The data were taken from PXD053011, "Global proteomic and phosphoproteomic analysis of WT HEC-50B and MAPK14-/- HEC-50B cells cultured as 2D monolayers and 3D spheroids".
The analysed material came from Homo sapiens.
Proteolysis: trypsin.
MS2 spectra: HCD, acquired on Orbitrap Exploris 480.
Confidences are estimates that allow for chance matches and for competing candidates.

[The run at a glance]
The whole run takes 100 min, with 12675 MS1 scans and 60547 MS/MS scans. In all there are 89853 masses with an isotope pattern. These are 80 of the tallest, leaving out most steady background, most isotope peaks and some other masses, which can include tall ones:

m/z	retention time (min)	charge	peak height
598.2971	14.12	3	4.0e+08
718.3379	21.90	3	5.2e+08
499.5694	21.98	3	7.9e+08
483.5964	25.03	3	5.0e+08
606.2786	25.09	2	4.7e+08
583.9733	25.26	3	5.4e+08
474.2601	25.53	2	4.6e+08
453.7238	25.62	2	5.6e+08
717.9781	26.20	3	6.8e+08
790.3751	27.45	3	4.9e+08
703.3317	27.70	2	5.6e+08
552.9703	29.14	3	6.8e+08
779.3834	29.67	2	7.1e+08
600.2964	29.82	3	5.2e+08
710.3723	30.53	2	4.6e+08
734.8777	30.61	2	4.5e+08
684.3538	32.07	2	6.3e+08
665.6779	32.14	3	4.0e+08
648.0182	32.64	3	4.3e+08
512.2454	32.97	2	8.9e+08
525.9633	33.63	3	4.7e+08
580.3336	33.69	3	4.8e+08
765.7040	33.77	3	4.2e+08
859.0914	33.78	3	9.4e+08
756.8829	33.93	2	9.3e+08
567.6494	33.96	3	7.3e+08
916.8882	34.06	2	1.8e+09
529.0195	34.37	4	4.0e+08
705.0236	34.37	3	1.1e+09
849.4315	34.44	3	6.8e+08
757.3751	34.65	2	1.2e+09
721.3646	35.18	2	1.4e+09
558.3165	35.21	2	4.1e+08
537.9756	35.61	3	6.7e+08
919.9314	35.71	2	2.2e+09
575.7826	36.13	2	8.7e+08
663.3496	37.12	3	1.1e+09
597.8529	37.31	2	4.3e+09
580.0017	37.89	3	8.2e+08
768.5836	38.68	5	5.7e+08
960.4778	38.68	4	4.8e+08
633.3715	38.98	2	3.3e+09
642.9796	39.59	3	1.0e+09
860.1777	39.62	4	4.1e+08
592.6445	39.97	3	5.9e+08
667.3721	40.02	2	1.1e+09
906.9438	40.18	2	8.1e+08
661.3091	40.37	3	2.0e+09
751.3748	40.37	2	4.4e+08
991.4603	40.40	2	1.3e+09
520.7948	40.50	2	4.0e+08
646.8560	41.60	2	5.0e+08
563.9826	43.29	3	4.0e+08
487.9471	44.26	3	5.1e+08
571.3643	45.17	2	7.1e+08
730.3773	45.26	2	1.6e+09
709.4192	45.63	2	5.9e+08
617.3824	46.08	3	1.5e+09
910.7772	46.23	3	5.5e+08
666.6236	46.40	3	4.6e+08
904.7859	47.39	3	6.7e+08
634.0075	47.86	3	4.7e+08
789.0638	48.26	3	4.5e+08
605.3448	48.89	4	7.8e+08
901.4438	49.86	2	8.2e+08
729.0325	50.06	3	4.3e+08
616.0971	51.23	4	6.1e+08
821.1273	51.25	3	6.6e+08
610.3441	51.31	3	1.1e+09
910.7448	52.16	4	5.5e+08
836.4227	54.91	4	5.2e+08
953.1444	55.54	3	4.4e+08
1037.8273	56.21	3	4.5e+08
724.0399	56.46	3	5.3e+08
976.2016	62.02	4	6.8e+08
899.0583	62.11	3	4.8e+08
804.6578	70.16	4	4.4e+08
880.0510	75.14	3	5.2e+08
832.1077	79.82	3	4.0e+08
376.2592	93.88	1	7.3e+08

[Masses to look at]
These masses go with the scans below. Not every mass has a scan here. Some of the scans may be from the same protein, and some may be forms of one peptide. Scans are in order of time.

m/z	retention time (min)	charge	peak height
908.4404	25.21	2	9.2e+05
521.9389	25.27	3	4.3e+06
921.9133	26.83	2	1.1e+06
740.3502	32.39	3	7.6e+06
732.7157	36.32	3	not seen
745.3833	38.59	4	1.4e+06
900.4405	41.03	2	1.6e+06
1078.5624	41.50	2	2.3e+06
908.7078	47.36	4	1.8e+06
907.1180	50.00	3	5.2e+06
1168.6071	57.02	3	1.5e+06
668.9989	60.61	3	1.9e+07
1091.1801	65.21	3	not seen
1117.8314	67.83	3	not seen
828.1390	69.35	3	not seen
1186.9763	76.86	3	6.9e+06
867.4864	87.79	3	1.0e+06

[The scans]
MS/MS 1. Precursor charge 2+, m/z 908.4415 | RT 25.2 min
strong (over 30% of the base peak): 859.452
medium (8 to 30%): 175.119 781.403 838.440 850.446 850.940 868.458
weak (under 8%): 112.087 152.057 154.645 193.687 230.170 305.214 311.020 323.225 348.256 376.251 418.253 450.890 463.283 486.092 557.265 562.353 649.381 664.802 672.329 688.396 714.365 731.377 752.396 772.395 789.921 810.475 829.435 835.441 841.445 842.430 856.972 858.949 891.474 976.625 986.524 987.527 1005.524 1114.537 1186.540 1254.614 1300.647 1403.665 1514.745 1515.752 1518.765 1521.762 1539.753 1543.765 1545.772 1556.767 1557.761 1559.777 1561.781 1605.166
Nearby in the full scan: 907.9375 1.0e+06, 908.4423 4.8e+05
Fragment assignments:
y1: 175.12
y3: 418.25
y6: 731.38
b1: 376.25
b2: 463.28
b3: 562.35
b4: 649.38
y12-H3PO4: 1254.61
b5-H2O: 688.40
b8-H3PO4: 986.52
a1: 348.26
p-H3PO4 2+: 858.95
imm R-NH3: 112.09
cleaved tag: 305.21
p-H3PO4 2+ isotope: 859.45
b8-H3PO4 isotope: 987.53
Proposed peptide: [TMTpro]-ASVSGPNS[Phospho]PSESRR at M+1 (probable)
Source protein: Probable E3 ubiquitin-protein ligase MID2 (MID2, Q9UJV3)

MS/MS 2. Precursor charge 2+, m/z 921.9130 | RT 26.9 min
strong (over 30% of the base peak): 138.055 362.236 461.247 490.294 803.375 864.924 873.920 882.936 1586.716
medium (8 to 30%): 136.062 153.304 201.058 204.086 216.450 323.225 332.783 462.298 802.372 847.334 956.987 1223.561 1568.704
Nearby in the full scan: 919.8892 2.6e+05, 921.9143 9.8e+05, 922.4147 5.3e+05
Fragment assignments:
y5: 461.25
y8: 802.37
b1: 362.24
b2: 490.29
a2: 462.30
Proposed peptide: [TMTpro]-GQPS[Phospho]SAEPEDAAGSR (uncertain); alternatively [TMTpro]-GQPSS[Phospho]AEPEDAAGSR (uncertain)
The site of the modification is ambiguous.
Source protein: Tumor necrosis factor alpha-induced protein 2 (TNFAIP2, Q03169)

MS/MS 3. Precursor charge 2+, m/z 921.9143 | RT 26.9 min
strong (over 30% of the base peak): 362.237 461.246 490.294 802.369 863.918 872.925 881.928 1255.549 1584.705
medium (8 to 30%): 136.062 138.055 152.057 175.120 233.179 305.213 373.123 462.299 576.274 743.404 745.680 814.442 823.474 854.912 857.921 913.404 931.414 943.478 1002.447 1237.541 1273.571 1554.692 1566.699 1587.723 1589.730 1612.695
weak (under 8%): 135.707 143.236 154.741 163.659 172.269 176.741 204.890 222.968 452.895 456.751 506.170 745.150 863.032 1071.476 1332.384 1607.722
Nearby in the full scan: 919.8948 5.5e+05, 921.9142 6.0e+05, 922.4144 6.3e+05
Fragment assignments:
y1: 175.12
y5: 461.25
y6: 576.27
y8: 802.37
y9: 931.41
y10: 1002.45
b1: 362.24
b2: 490.29
y11-H3PO4: 1071.48
y13-H3PO4: 1255.55
b5-H3PO4: 743.40
b6-H3PO4: 814.44
b7-H3PO4: 943.48
a2: 462.30
p-H3PO4 2+: 872.93
p-NH3 2+: 913.40
cleaved tag: 305.21
Proposed peptide: [TMTpro]-GQPSS[Phospho]AEPEDAAGSR (probable); alternatively [TMTpro]-GQPS[Phospho]SAEPEDAAGSR (outside chance)
The site of the modification is ambiguous.
Source protein: Tumor necrosis factor alpha-induced protein 2 (TNFAIP2, Q03169)

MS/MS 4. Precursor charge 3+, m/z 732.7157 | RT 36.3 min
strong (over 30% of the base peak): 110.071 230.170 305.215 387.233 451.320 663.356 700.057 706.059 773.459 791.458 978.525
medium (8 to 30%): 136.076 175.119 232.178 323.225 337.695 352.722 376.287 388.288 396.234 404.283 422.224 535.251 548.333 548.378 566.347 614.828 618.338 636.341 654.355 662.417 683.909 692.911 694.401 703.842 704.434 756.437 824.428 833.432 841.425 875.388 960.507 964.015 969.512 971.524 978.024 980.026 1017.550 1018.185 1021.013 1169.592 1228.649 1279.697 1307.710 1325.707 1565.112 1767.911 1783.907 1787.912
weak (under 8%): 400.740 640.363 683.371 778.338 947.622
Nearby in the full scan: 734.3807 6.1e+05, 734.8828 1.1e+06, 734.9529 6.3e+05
Fragment assignments:
y1: 451.32
y2: 566.35
y3: 694.40
y4: 791.46
y4 2+: 396.23
y6: 1017.55
y9: 1228.65
y9 2+: 614.83
y10: 1325.71
y10 2+: 663.36
b1: 404.28
b3: 548.33
b4: 704.43
b4 2+: 352.72
b5-H3PO4: 773.46
b5-H3PO4 2+: 387.23
b11-H3PO4: 1307.71
b11-H3PO4 2+: 654.36
b14-H3PO4 2+: 824.43
a1: 376.29
p-H3PO4 3+: 700.06
internal-PPGGPE: 535.25
cleaved tag: 305.22
Proposed peptide: [TMTpro]-VSGRS[Phospho]PPGGPEPQDK[TMTpro] (secure)
Source protein: Caspase recruitment domain-containing protein 10 (CARD10, Q9BWT7)

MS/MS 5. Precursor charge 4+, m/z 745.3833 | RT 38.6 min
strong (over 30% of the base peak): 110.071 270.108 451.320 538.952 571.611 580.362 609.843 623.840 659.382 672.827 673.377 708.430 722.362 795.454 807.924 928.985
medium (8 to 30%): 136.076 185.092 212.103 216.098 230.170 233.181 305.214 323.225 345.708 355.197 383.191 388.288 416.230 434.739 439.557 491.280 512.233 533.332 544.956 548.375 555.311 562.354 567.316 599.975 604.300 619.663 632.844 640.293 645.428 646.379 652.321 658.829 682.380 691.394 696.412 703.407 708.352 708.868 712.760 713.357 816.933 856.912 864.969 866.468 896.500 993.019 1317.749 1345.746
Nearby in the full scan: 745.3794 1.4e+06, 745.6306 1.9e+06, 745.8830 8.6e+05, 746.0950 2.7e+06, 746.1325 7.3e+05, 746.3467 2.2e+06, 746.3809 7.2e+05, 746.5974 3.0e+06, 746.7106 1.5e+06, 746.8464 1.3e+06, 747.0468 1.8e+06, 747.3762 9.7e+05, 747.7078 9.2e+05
Fragment assignments:
y1: 451.32
y2: 580.36
y4: 795.45
y5: 896.50
b7 2+: 604.30
b8 2+: 672.83
b9 2+: 722.36
b12 2+: 856.91
b12 3+: 571.61
b14 3+: 652.32
y2-H2O: 562.35
y3-NH3: 691.39
y3-H2O 2+: 345.71
b5-H3PO4 2+: 434.74
b6-H3PO4 2+: 491.28
b7-H3PO4 2+: 555.31
b8-H3PO4 2+: 623.84
b9-H3PO4: 1345.75
b9-H3PO4 2+: 673.38
b9-H2O 2+: 713.36
b12-H3PO4 2+: 807.92
b14-H3PO4 2+: 928.99
b15-H3PO4 2+: 993.02
internal-SQ: 216.10
internal-PGD: 270.11
internal-PGDI: 383.19
internal-PGDIE: 512.23
internal-PGDIEQ: 640.29
imm H: 110.07
cleaved tag: 305.21
Proposed peptide: [TMTpro]-SNRHS[Phospho]IQHVPGDIEQTSQEK[TMTpro] (uncertain); alternatively [TMTpro]-S[Phospho]NRHSIQHVPGDIEQTSQEK[TMTpro] (uncertain)
The site of the modification is ambiguous.
Source protein: Rap guanine nucleotide exchange factor 6 (RAPGEF6, Q8TEU7)

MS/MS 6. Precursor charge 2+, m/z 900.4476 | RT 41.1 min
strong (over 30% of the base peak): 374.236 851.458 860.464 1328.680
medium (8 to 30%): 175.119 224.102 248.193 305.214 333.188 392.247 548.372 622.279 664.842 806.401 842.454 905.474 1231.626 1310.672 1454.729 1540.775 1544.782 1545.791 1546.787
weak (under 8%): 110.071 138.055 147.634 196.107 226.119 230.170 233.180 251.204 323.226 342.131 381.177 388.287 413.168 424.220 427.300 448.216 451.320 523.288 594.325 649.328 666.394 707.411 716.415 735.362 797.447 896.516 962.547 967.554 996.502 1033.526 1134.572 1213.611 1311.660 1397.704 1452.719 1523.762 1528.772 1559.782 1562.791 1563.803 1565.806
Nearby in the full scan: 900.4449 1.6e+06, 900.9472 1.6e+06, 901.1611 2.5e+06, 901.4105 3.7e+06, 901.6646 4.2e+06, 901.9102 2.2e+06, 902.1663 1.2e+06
Fragment assignments:
y1: 175.12
y3: 333.19
y4: 448.22
y6: 622.28
y7: 735.36
y8: 806.40
y9: 905.47
y10: 1033.53
y11: 1134.57
y12: 1231.63
y13: 1328.68
y13 2+: 664.84
y12-H2O: 1213.61
y13-H2O: 1310.67
y13-NH3: 1311.66
b5-H3PO4: 797.45
b6-H3PO4: 896.52
b7-H3PO4: 967.55
p-H3PO4 2+: 851.46
internal-PPTQ: 424.22
internal-PPTQV: 523.29
internal-PPTQVA: 594.33
cleaved tag: 305.21
Proposed peptide: [TMTpro]-S[Phospho]PPTQVAISSDSAR (secure)
Source protein: Coiled-coil domain-containing protein 9B (CCDC9B, Q6ZUT6)

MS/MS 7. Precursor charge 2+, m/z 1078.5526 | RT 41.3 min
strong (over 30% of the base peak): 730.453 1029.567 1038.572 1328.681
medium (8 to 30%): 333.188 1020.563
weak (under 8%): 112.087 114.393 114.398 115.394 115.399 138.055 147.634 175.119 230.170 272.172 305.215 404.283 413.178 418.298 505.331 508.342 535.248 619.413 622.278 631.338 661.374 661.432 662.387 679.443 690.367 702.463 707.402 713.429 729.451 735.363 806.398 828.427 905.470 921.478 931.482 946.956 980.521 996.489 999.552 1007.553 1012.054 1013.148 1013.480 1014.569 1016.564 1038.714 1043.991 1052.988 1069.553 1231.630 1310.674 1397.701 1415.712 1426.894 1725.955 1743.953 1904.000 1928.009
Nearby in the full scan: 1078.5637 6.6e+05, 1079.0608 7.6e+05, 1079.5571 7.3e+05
Relative to scan 6, the neutral mass is about 356.21 Da heavier. Recurring here: scan 6's y1, y3, y6, y7, y8, y9, y12 and y13.
Fragment assignments:
y1: 175.12
y3: 333.19
y5: 535.25
y6: 622.28
y7: 735.36
y8: 806.40
y9: 905.47
y12: 1231.63
y13: 1328.68
b1: 404.28
b2: 505.33
b3: 661.43
b4: 828.43
y13-H2O: 1310.67
y14-H3PO4: 1397.70
b4-H3PO4: 730.45
b10-H3PO4 2+: 662.39
b14-H3PO4: 1725.96
p-H3PO4 2+: 1029.57
p-H2O 2+: 1069.55
imm R-NH3: 112.09
cleaved tag: 305.22
Proposed peptide: [TMTpro]-VTRS[Phospho]PPTQVAISSDSAR (secure)
Source protein: Coiled-coil domain-containing protein 9B (CCDC9B, Q6ZUT6)

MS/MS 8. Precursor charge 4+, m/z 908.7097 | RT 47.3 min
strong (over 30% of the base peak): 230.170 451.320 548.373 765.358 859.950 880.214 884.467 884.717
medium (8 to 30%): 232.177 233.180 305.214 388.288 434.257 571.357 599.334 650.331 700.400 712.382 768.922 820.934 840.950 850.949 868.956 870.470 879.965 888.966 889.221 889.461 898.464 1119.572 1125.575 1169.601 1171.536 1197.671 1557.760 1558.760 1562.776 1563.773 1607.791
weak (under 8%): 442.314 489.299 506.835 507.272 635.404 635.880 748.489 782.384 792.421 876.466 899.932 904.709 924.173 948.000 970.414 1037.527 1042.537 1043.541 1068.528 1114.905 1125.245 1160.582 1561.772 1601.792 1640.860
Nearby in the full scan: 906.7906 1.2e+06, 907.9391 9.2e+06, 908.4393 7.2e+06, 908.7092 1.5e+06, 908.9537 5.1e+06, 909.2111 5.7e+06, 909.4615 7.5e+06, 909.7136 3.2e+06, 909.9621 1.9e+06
Fragment assignments:
y1: 451.32
y2 2+: 442.31
y3 2+: 506.84
y4 2+: 571.36
y5 2+: 635.88
y9 2+: 840.95
y10 2+: 876.47
b1: 434.26
b3-H2O 2+: 489.30
cleaved tag: 305.21
Proposed peptide: [TMTpro]-EEK[TMTpro]EDEENTS[Phospho]AADHSEEEK[TMTpro]K[TMTpro] at M+1 (uncertain); alternatively [TMTpro]-EEK[TMTpro]EDEENT[Phospho]SAADHSEEEK[TMTpro]K[TMTpro] at M+1 (outside chance); alternatively [TMTpro]-EEK[TMTpro]EDEENTSAADHS[Phospho]EEEK[TMTpro]K[TMTpro] at M+1 (outside chance)
The site of the modification is ambiguous.
Source protein: Isoform E47 of Transcription factor E2-alpha (TCF3, P15923-2) (or a close relative), if the peptide is right

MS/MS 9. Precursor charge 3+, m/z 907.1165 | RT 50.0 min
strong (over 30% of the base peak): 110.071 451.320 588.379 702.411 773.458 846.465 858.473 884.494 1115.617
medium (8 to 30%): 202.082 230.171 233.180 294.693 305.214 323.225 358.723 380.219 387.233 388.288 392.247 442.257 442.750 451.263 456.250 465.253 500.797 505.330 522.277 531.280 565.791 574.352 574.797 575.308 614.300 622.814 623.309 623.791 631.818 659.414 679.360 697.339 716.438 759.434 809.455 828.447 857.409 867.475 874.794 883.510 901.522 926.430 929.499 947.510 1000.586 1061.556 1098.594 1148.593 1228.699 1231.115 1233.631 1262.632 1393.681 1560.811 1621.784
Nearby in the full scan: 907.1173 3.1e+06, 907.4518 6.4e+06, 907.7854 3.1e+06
Fragment assignments:
y1: 451.32
y2: 588.38
y2 2+: 294.69
y3: 659.41
y4: 716.44
y4 2+: 358.72
y5: 773.46
y5 2+: 387.23
y6: 901.52
y6 2+: 451.26
y7: 1000.59
y7 2+: 500.80
y8: 1115.62
y9: 1228.70
y12: 1560.81
b1: 392.25
b2: 505.33
b5: 857.41
y6-NH3: 884.49
y6-NH3 2+: 442.75
y8-NH3: 1098.59
b3-H3PO4: 574.35
b4-H3PO4: 702.41
b5-H3PO4: 759.43
b6-H3PO4: 846.47
b6-H2O: 926.43
b7-H3PO4: 947.51
b8-H3PO4: 1061.56
b9-H3PO4: 1148.59
b10-H3PO4: 1262.63
b11-H3PO4: 1393.68
b13-H3PO4: 1621.78
internal-NS: 202.08
imm H: 110.07
cleaved tag: 305.21
Proposed peptide: [TMTpro]-SLS[Phospho]QGSTNSNMLDVQGGAHK[TMTpro] (secure)
Source protein: Rap guanine nucleotide exchange factor 6 (RAPGEF6, Q8TEU7)

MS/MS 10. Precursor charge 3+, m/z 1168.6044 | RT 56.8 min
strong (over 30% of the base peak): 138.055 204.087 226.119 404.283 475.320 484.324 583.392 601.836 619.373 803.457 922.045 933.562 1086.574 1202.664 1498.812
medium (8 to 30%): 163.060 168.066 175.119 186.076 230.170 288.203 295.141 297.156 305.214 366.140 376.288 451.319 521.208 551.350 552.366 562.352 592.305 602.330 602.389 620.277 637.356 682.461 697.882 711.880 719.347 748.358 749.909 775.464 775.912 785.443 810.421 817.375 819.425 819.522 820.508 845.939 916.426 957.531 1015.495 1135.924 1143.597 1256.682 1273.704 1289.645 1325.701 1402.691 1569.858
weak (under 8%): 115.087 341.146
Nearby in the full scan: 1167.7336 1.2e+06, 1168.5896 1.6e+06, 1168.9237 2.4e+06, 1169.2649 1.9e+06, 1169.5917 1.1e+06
Fragment assignments:
y1: 175.12
y2: 288.20
y4: 484.32
y5: 583.39
y6: 682.46
y7: 819.52
y8: 933.56
y11: 1202.66
y11 2+: 601.84
y12: 1273.70
y12 2+: 637.36
y14: 1498.81
y14 2+: 749.91
y15: 1569.86
b1: 404.28
b2: 475.32
b3: 562.35
b4: 619.37
b6: 803.46
b8: 957.53
b9: 1086.57
b10: 1143.60
b11: 1256.68
b12-H3PO4: 1325.70
a1: 376.29
a6: 775.46
p-H3PO4 3+: 1135.92
internal-PQ: 226.12
internal-QAP: 297.16
internal-PGEG: 341.15
internal-PGDNH: 521.21
internal-PGDNHV: 620.28
cleaved tag: 305.21
Proposed peptide: [TMTpro]-VASGPSPGEGIS[Phospho]PQSAQAPQAPGDNHVVPVLR (probable); alternatively [TMTpro]-VASGPSPGEGISPQS[Phospho]AQAPQAPGDNHVVPVLR (outside chance)
The site of the modification is ambiguous.
Source protein: Major vault protein (MVP, Q14764)

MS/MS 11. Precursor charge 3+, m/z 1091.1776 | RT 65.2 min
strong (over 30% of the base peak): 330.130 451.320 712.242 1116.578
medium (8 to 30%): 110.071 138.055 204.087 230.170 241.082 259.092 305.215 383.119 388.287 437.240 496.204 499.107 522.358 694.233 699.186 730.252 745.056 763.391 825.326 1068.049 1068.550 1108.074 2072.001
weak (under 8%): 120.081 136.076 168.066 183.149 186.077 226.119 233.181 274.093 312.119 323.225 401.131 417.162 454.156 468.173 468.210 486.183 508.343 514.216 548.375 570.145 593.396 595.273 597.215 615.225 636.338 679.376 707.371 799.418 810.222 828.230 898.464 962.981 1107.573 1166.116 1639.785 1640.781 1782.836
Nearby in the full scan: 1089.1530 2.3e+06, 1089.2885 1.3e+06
Fragment assignments:
y1: 451.32
y2: 522.36
y3: 593.40
y10 2+: 763.39
y14 2+: 898.46
y15 2+: 962.98
y17 2+: 1068.05
y18 2+: 1116.58
y19 2+: 1166.12
b2: 259.09
b3: 330.13
b4: 417.16
b7: 828.23
y18-H2O 2+: 1107.57
y18-NH3 2+: 1108.07
b2-H2O: 241.08
b3-H2O: 312.12
b5-H3PO4: 486.18
b6-H3PO4: 615.23
b7-H3PO4: 730.25
b7-H2O: 810.22
internal-PPLE: 437.24
internal-SS[Phospho]ED: 499.11
imm Y: 136.08
cleaved tag: 305.22
y17 2+ isotope: 1068.55
Proposed peptide: [Acetyl]-SEASS[Phospho]EDLVPPLEAGAAPYREEEEAAK[TMTpro] (probable)
Source protein: Tumor necrosis factor alpha-induced protein 2 (TNFAIP2, Q03169)

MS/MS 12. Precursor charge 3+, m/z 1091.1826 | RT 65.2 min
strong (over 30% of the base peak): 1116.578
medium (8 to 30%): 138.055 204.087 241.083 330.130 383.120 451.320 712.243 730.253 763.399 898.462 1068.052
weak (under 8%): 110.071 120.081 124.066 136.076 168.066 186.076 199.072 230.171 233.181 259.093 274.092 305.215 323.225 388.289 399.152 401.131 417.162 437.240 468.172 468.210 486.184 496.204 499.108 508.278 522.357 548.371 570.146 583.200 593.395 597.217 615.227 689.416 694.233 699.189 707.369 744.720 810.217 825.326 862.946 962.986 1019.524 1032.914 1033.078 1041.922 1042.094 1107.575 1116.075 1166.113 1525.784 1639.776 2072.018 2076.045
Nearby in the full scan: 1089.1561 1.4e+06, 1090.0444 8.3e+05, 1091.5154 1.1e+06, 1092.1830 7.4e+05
Same precursor as scan 11 and at about the same time. The peaks in common include that scan's y2, y3, y10 2+, y14 2+, y15 2+, y17 2+, y18 2+ and y19 2+.
Fragment assignments:
y1: 451.32
y2: 522.36
y3: 593.40
y10: 1525.78
y10 2+: 763.40
y13 2+: 862.95
y14 2+: 898.46
y15 2+: 962.99
y16 2+: 1019.52
y17 2+: 1068.05
y18 2+: 1116.58
y19 2+: 1166.11
b2: 259.09
b3: 330.13
b4: 417.16
y18-H2O 2+: 1107.58
b2-H2O: 241.08
b4-H2O: 399.15
b5-H3PO4: 486.18
b6-H3PO4: 615.23
b7-H3PO4: 730.25
b7-H2O: 810.22
internal-PPLE: 437.24
internal-SS[Phospho]ED: 499.11
internal-PPLEA: 508.28
imm Y: 136.08
cleaved tag: 305.22
Proposed peptide: [Acetyl]-SEASS[Phospho]EDLVPPLEAGAAPYREEEEAAK[TMTpro] (probable); alternatively [Acetyl]-SEAS[Phospho]SEDLVPPLEAGAAPYREEEEAAK[TMTpro] (outside chance)
The site of the modification is ambiguous.
Source protein: Tumor necrosis factor alpha-induced protein 2 (TNFAIP2, Q03169)

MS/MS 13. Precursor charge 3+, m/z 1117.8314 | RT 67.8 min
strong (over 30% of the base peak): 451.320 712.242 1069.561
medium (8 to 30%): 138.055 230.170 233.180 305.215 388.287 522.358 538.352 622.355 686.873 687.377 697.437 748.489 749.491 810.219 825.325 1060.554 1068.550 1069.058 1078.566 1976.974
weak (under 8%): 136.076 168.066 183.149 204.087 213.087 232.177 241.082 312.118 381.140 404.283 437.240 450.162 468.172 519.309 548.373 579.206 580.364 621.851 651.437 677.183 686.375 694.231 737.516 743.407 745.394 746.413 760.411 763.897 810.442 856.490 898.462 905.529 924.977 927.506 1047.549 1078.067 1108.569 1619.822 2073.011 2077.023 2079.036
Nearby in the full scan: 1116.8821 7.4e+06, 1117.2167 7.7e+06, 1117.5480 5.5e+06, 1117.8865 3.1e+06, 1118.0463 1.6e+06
Fragment assignments:
y1: 451.32
y2: 522.36
y14 2+: 898.46
b2-H3PO4: 241.08
b3-H3PO4: 312.12
b7-H3PO4: 810.22
imm Y: 136.08
cleaved tag: 305.22
Proposed peptide: [Acetyl]-S[Phospho]EAS[Phospho]SEDLVPPLEAGAAPYREEEEAAK[TMTpro] (outside chance); alternatively [Acetyl]-S[Phospho]EASS[Phospho]EDLVPPLEAGAAPYREEEEAAK[TMTpro] (outside chance)
The site of the modification is ambiguous.
Source protein: Tumor necrosis factor alpha-induced protein 2 (TNFAIP2, Q03169), if the peptide is right

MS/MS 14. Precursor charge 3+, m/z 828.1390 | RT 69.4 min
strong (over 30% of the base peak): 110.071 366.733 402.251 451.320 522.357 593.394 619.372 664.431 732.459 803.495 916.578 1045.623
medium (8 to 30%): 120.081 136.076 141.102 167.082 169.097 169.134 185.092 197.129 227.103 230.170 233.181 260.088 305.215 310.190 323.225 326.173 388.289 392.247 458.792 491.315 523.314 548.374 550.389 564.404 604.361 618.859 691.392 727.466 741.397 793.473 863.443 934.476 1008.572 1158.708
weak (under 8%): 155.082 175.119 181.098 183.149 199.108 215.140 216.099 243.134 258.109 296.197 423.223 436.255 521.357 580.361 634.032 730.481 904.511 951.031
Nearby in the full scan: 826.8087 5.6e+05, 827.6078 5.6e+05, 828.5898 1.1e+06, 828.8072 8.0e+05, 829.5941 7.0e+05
Fragment assignments:
y1: 451.32
y2: 522.36
y3: 593.39
y4: 664.43
y5: 793.47
y7: 1008.57
b1: 392.25
b2: 491.32
b3: 619.37
b4: 732.46
b5: 803.50
b6: 916.58
b7: 1045.62
b8: 1158.71
y6-NH3: 904.51
internal-IT-H2O: 197.13
internal-IT: 215.14
internal-TN: 216.10
internal-IE: 243.13
internal-QE: 258.11
cleaved tag: 305.22
Proposed peptide: [TMTpro]-SVQLAIEITTNSQEAAAK[TMTpro] (secure)
Source protein: Major vault protein (MVP, Q14764)

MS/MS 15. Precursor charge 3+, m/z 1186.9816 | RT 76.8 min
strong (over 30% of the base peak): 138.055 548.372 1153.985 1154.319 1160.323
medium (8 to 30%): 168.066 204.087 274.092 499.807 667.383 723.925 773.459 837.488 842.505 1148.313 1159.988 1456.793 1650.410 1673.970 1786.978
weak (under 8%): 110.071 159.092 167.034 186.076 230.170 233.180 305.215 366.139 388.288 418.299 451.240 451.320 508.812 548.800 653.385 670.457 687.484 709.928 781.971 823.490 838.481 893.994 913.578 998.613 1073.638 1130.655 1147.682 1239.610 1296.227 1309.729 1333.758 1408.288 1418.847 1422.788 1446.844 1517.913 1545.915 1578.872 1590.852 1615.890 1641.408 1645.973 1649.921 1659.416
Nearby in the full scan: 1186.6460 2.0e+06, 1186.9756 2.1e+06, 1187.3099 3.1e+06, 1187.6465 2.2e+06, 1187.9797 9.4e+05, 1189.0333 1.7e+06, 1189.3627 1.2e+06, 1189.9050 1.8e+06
Fragment assignments:
y1: 451.32
y2: 548.37
y7 2+: 548.80
b1: 418.30
b3: 687.48
b5: 913.58
b7: 1147.68
b8: 1333.76
b8 2+: 667.38
b9: 1446.84
b9 2+: 723.93
b10: 1545.92
b10 2+: 773.46
b11: 1673.97
b11 2+: 837.49
b20 2+: 1309.73
y6-H3PO4: 842.51
y7-H3PO4: 998.61
y7-H3PO4 2+: 499.81
y13-H3PO4: 1590.85
y15-H3PO4: 1786.98
y15-H3PO4 2+: 893.99
b3-NH3: 670.46
b7-NH3: 1130.66
b24-H3PO4 2+: 1456.79
a9: 1418.85
a10: 1517.91
a11: 1645.97
p-H3PO4 3+: 1153.99
imm W: 159.09
cleaved tag: 305.22
p-H3PO4 3+ isotope: 1154.32
Proposed peptide: [TMTpro]-LIRPEYAWIVQPVSGAVYDRPGAS[Phospho]PK[TMTpro] at M+1 (secure)
Source protein: Nuclear pore complex protein Nup160 (NUP160, Q12769)

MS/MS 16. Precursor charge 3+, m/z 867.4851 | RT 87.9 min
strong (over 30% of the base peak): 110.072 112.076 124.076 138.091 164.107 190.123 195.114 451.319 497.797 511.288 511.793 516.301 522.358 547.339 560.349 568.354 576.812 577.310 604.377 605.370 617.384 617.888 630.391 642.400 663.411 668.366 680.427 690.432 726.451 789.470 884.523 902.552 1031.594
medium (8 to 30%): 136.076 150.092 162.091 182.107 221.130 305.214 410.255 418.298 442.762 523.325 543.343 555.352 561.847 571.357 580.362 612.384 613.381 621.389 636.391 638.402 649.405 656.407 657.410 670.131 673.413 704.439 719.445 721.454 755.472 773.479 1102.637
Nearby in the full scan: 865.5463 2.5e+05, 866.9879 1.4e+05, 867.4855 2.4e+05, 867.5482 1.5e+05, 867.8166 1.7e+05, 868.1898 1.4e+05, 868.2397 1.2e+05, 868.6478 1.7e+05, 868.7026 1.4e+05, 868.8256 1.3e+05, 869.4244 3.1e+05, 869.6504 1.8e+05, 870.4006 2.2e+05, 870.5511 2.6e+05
Fragment assignments:
y1: 451.32
y2: 522.36
y4: 680.43
b2: 547.34
b4: 789.47
b5: 902.55
b6: 1031.59
b7: 1102.64
cleaved tag: 305.21
Proposed peptide: [TMTpro]-ELLELEALSMAVESTGTAK[TMTpro] (probable)
Source protein: Major vault protein (MVP, Q14764)

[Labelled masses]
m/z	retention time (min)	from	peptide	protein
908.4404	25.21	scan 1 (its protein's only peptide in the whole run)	[TMTpro]-ASVSGPNS[Phospho]PSESRR at M+1	MID2 (rests on one peptide)
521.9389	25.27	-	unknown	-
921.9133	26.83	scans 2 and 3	[TMTpro]-GQPSS[Phospho]AEPEDAAGSR (site uncertain)	TNFAIP2
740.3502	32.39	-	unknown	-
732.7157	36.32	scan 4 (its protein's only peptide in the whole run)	[TMTpro]-VSGRS[Phospho]PPGGPEPQDK[TMTpro]	CARD10 (rests on one peptide)
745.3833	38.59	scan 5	[TMTpro]-SNRHS[Phospho]IQHVPGDIEQTSQEK[TMTpro] (site uncertain)	RAPGEF6
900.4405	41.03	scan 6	[TMTpro]-S[Phospho]PPTQVAISSDSAR	CCDC9B
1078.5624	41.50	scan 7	[TMTpro]-VTRS[Phospho]PPTQVAISSDSAR	CCDC9B
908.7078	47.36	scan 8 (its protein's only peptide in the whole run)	[TMTpro]-EEK[TMTpro]EDEENTS[Phospho]AADHSEEEK[TMTpro]K[TMTpro] at M+1 (uncertain)	TCF3 (or a close relative), if the peptide is right (rests on one peptide)
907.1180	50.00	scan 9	[TMTpro]-SLS[Phospho]QGSTNSNMLDVQGGAHK[TMTpro]	RAPGEF6
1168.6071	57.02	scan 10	[TMTpro]-VASGPSPGEGIS[Phospho]PQSAQAPQAPGDNHVVPVLR (site uncertain)	MVP
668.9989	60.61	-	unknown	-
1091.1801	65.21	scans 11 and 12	[Acetyl]-SEASS[Phospho]EDLVPPLEAGAAPYREEEEAAK[TMTpro]	TNFAIP2
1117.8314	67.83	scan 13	[Acetyl]-S[Phospho]EAS[Phospho]SEDLVPPLEAGAAPYREEEEAAK[TMTpro] (only a guess)	TNFAIP2, if the peptide is right
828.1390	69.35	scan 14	[TMTpro]-SVQLAIEITTNSQEAAAK[TMTpro]	MVP
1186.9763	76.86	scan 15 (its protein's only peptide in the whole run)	[TMTpro]-LIRPEYAWIVQPVSGAVYDRPGAS[Phospho]PK[TMTpro] at M+1	NUP160 (rests on one peptide)
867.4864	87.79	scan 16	[TMTpro]-ELLELEALSMAVESTGTAK[TMTpro]	MVP

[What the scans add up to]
- Scans 2, 3, 11 and 12: 2 peptides of Tumor necrosis factor alpha-induced protein 2 (TNFAIP2, Q03169). These scans cover residues 2-28 and 55-69 of its 654 residues. Scan 13 may belong here too.
- Scans 5 and 9: 2 peptides of Rap guanine nucleotide exchange factor 6 (RAPGEF6, Q8TEU7). These scans cover residues 640-659 and 1068-1087 of its 1601 residues.
- Scans 6 and 7: 2 peptides of Coiled-coil domain-containing protein 9B (CCDC9B, Q6ZUT6). These scans cover residues 198-214 of its 534 residues.
- Scans 10, 14 and 16: 3 peptides of Major vault protein (MVP, Q14764). These scans cover residues 657-674, 705-723 and 862-893 of its 893 residues.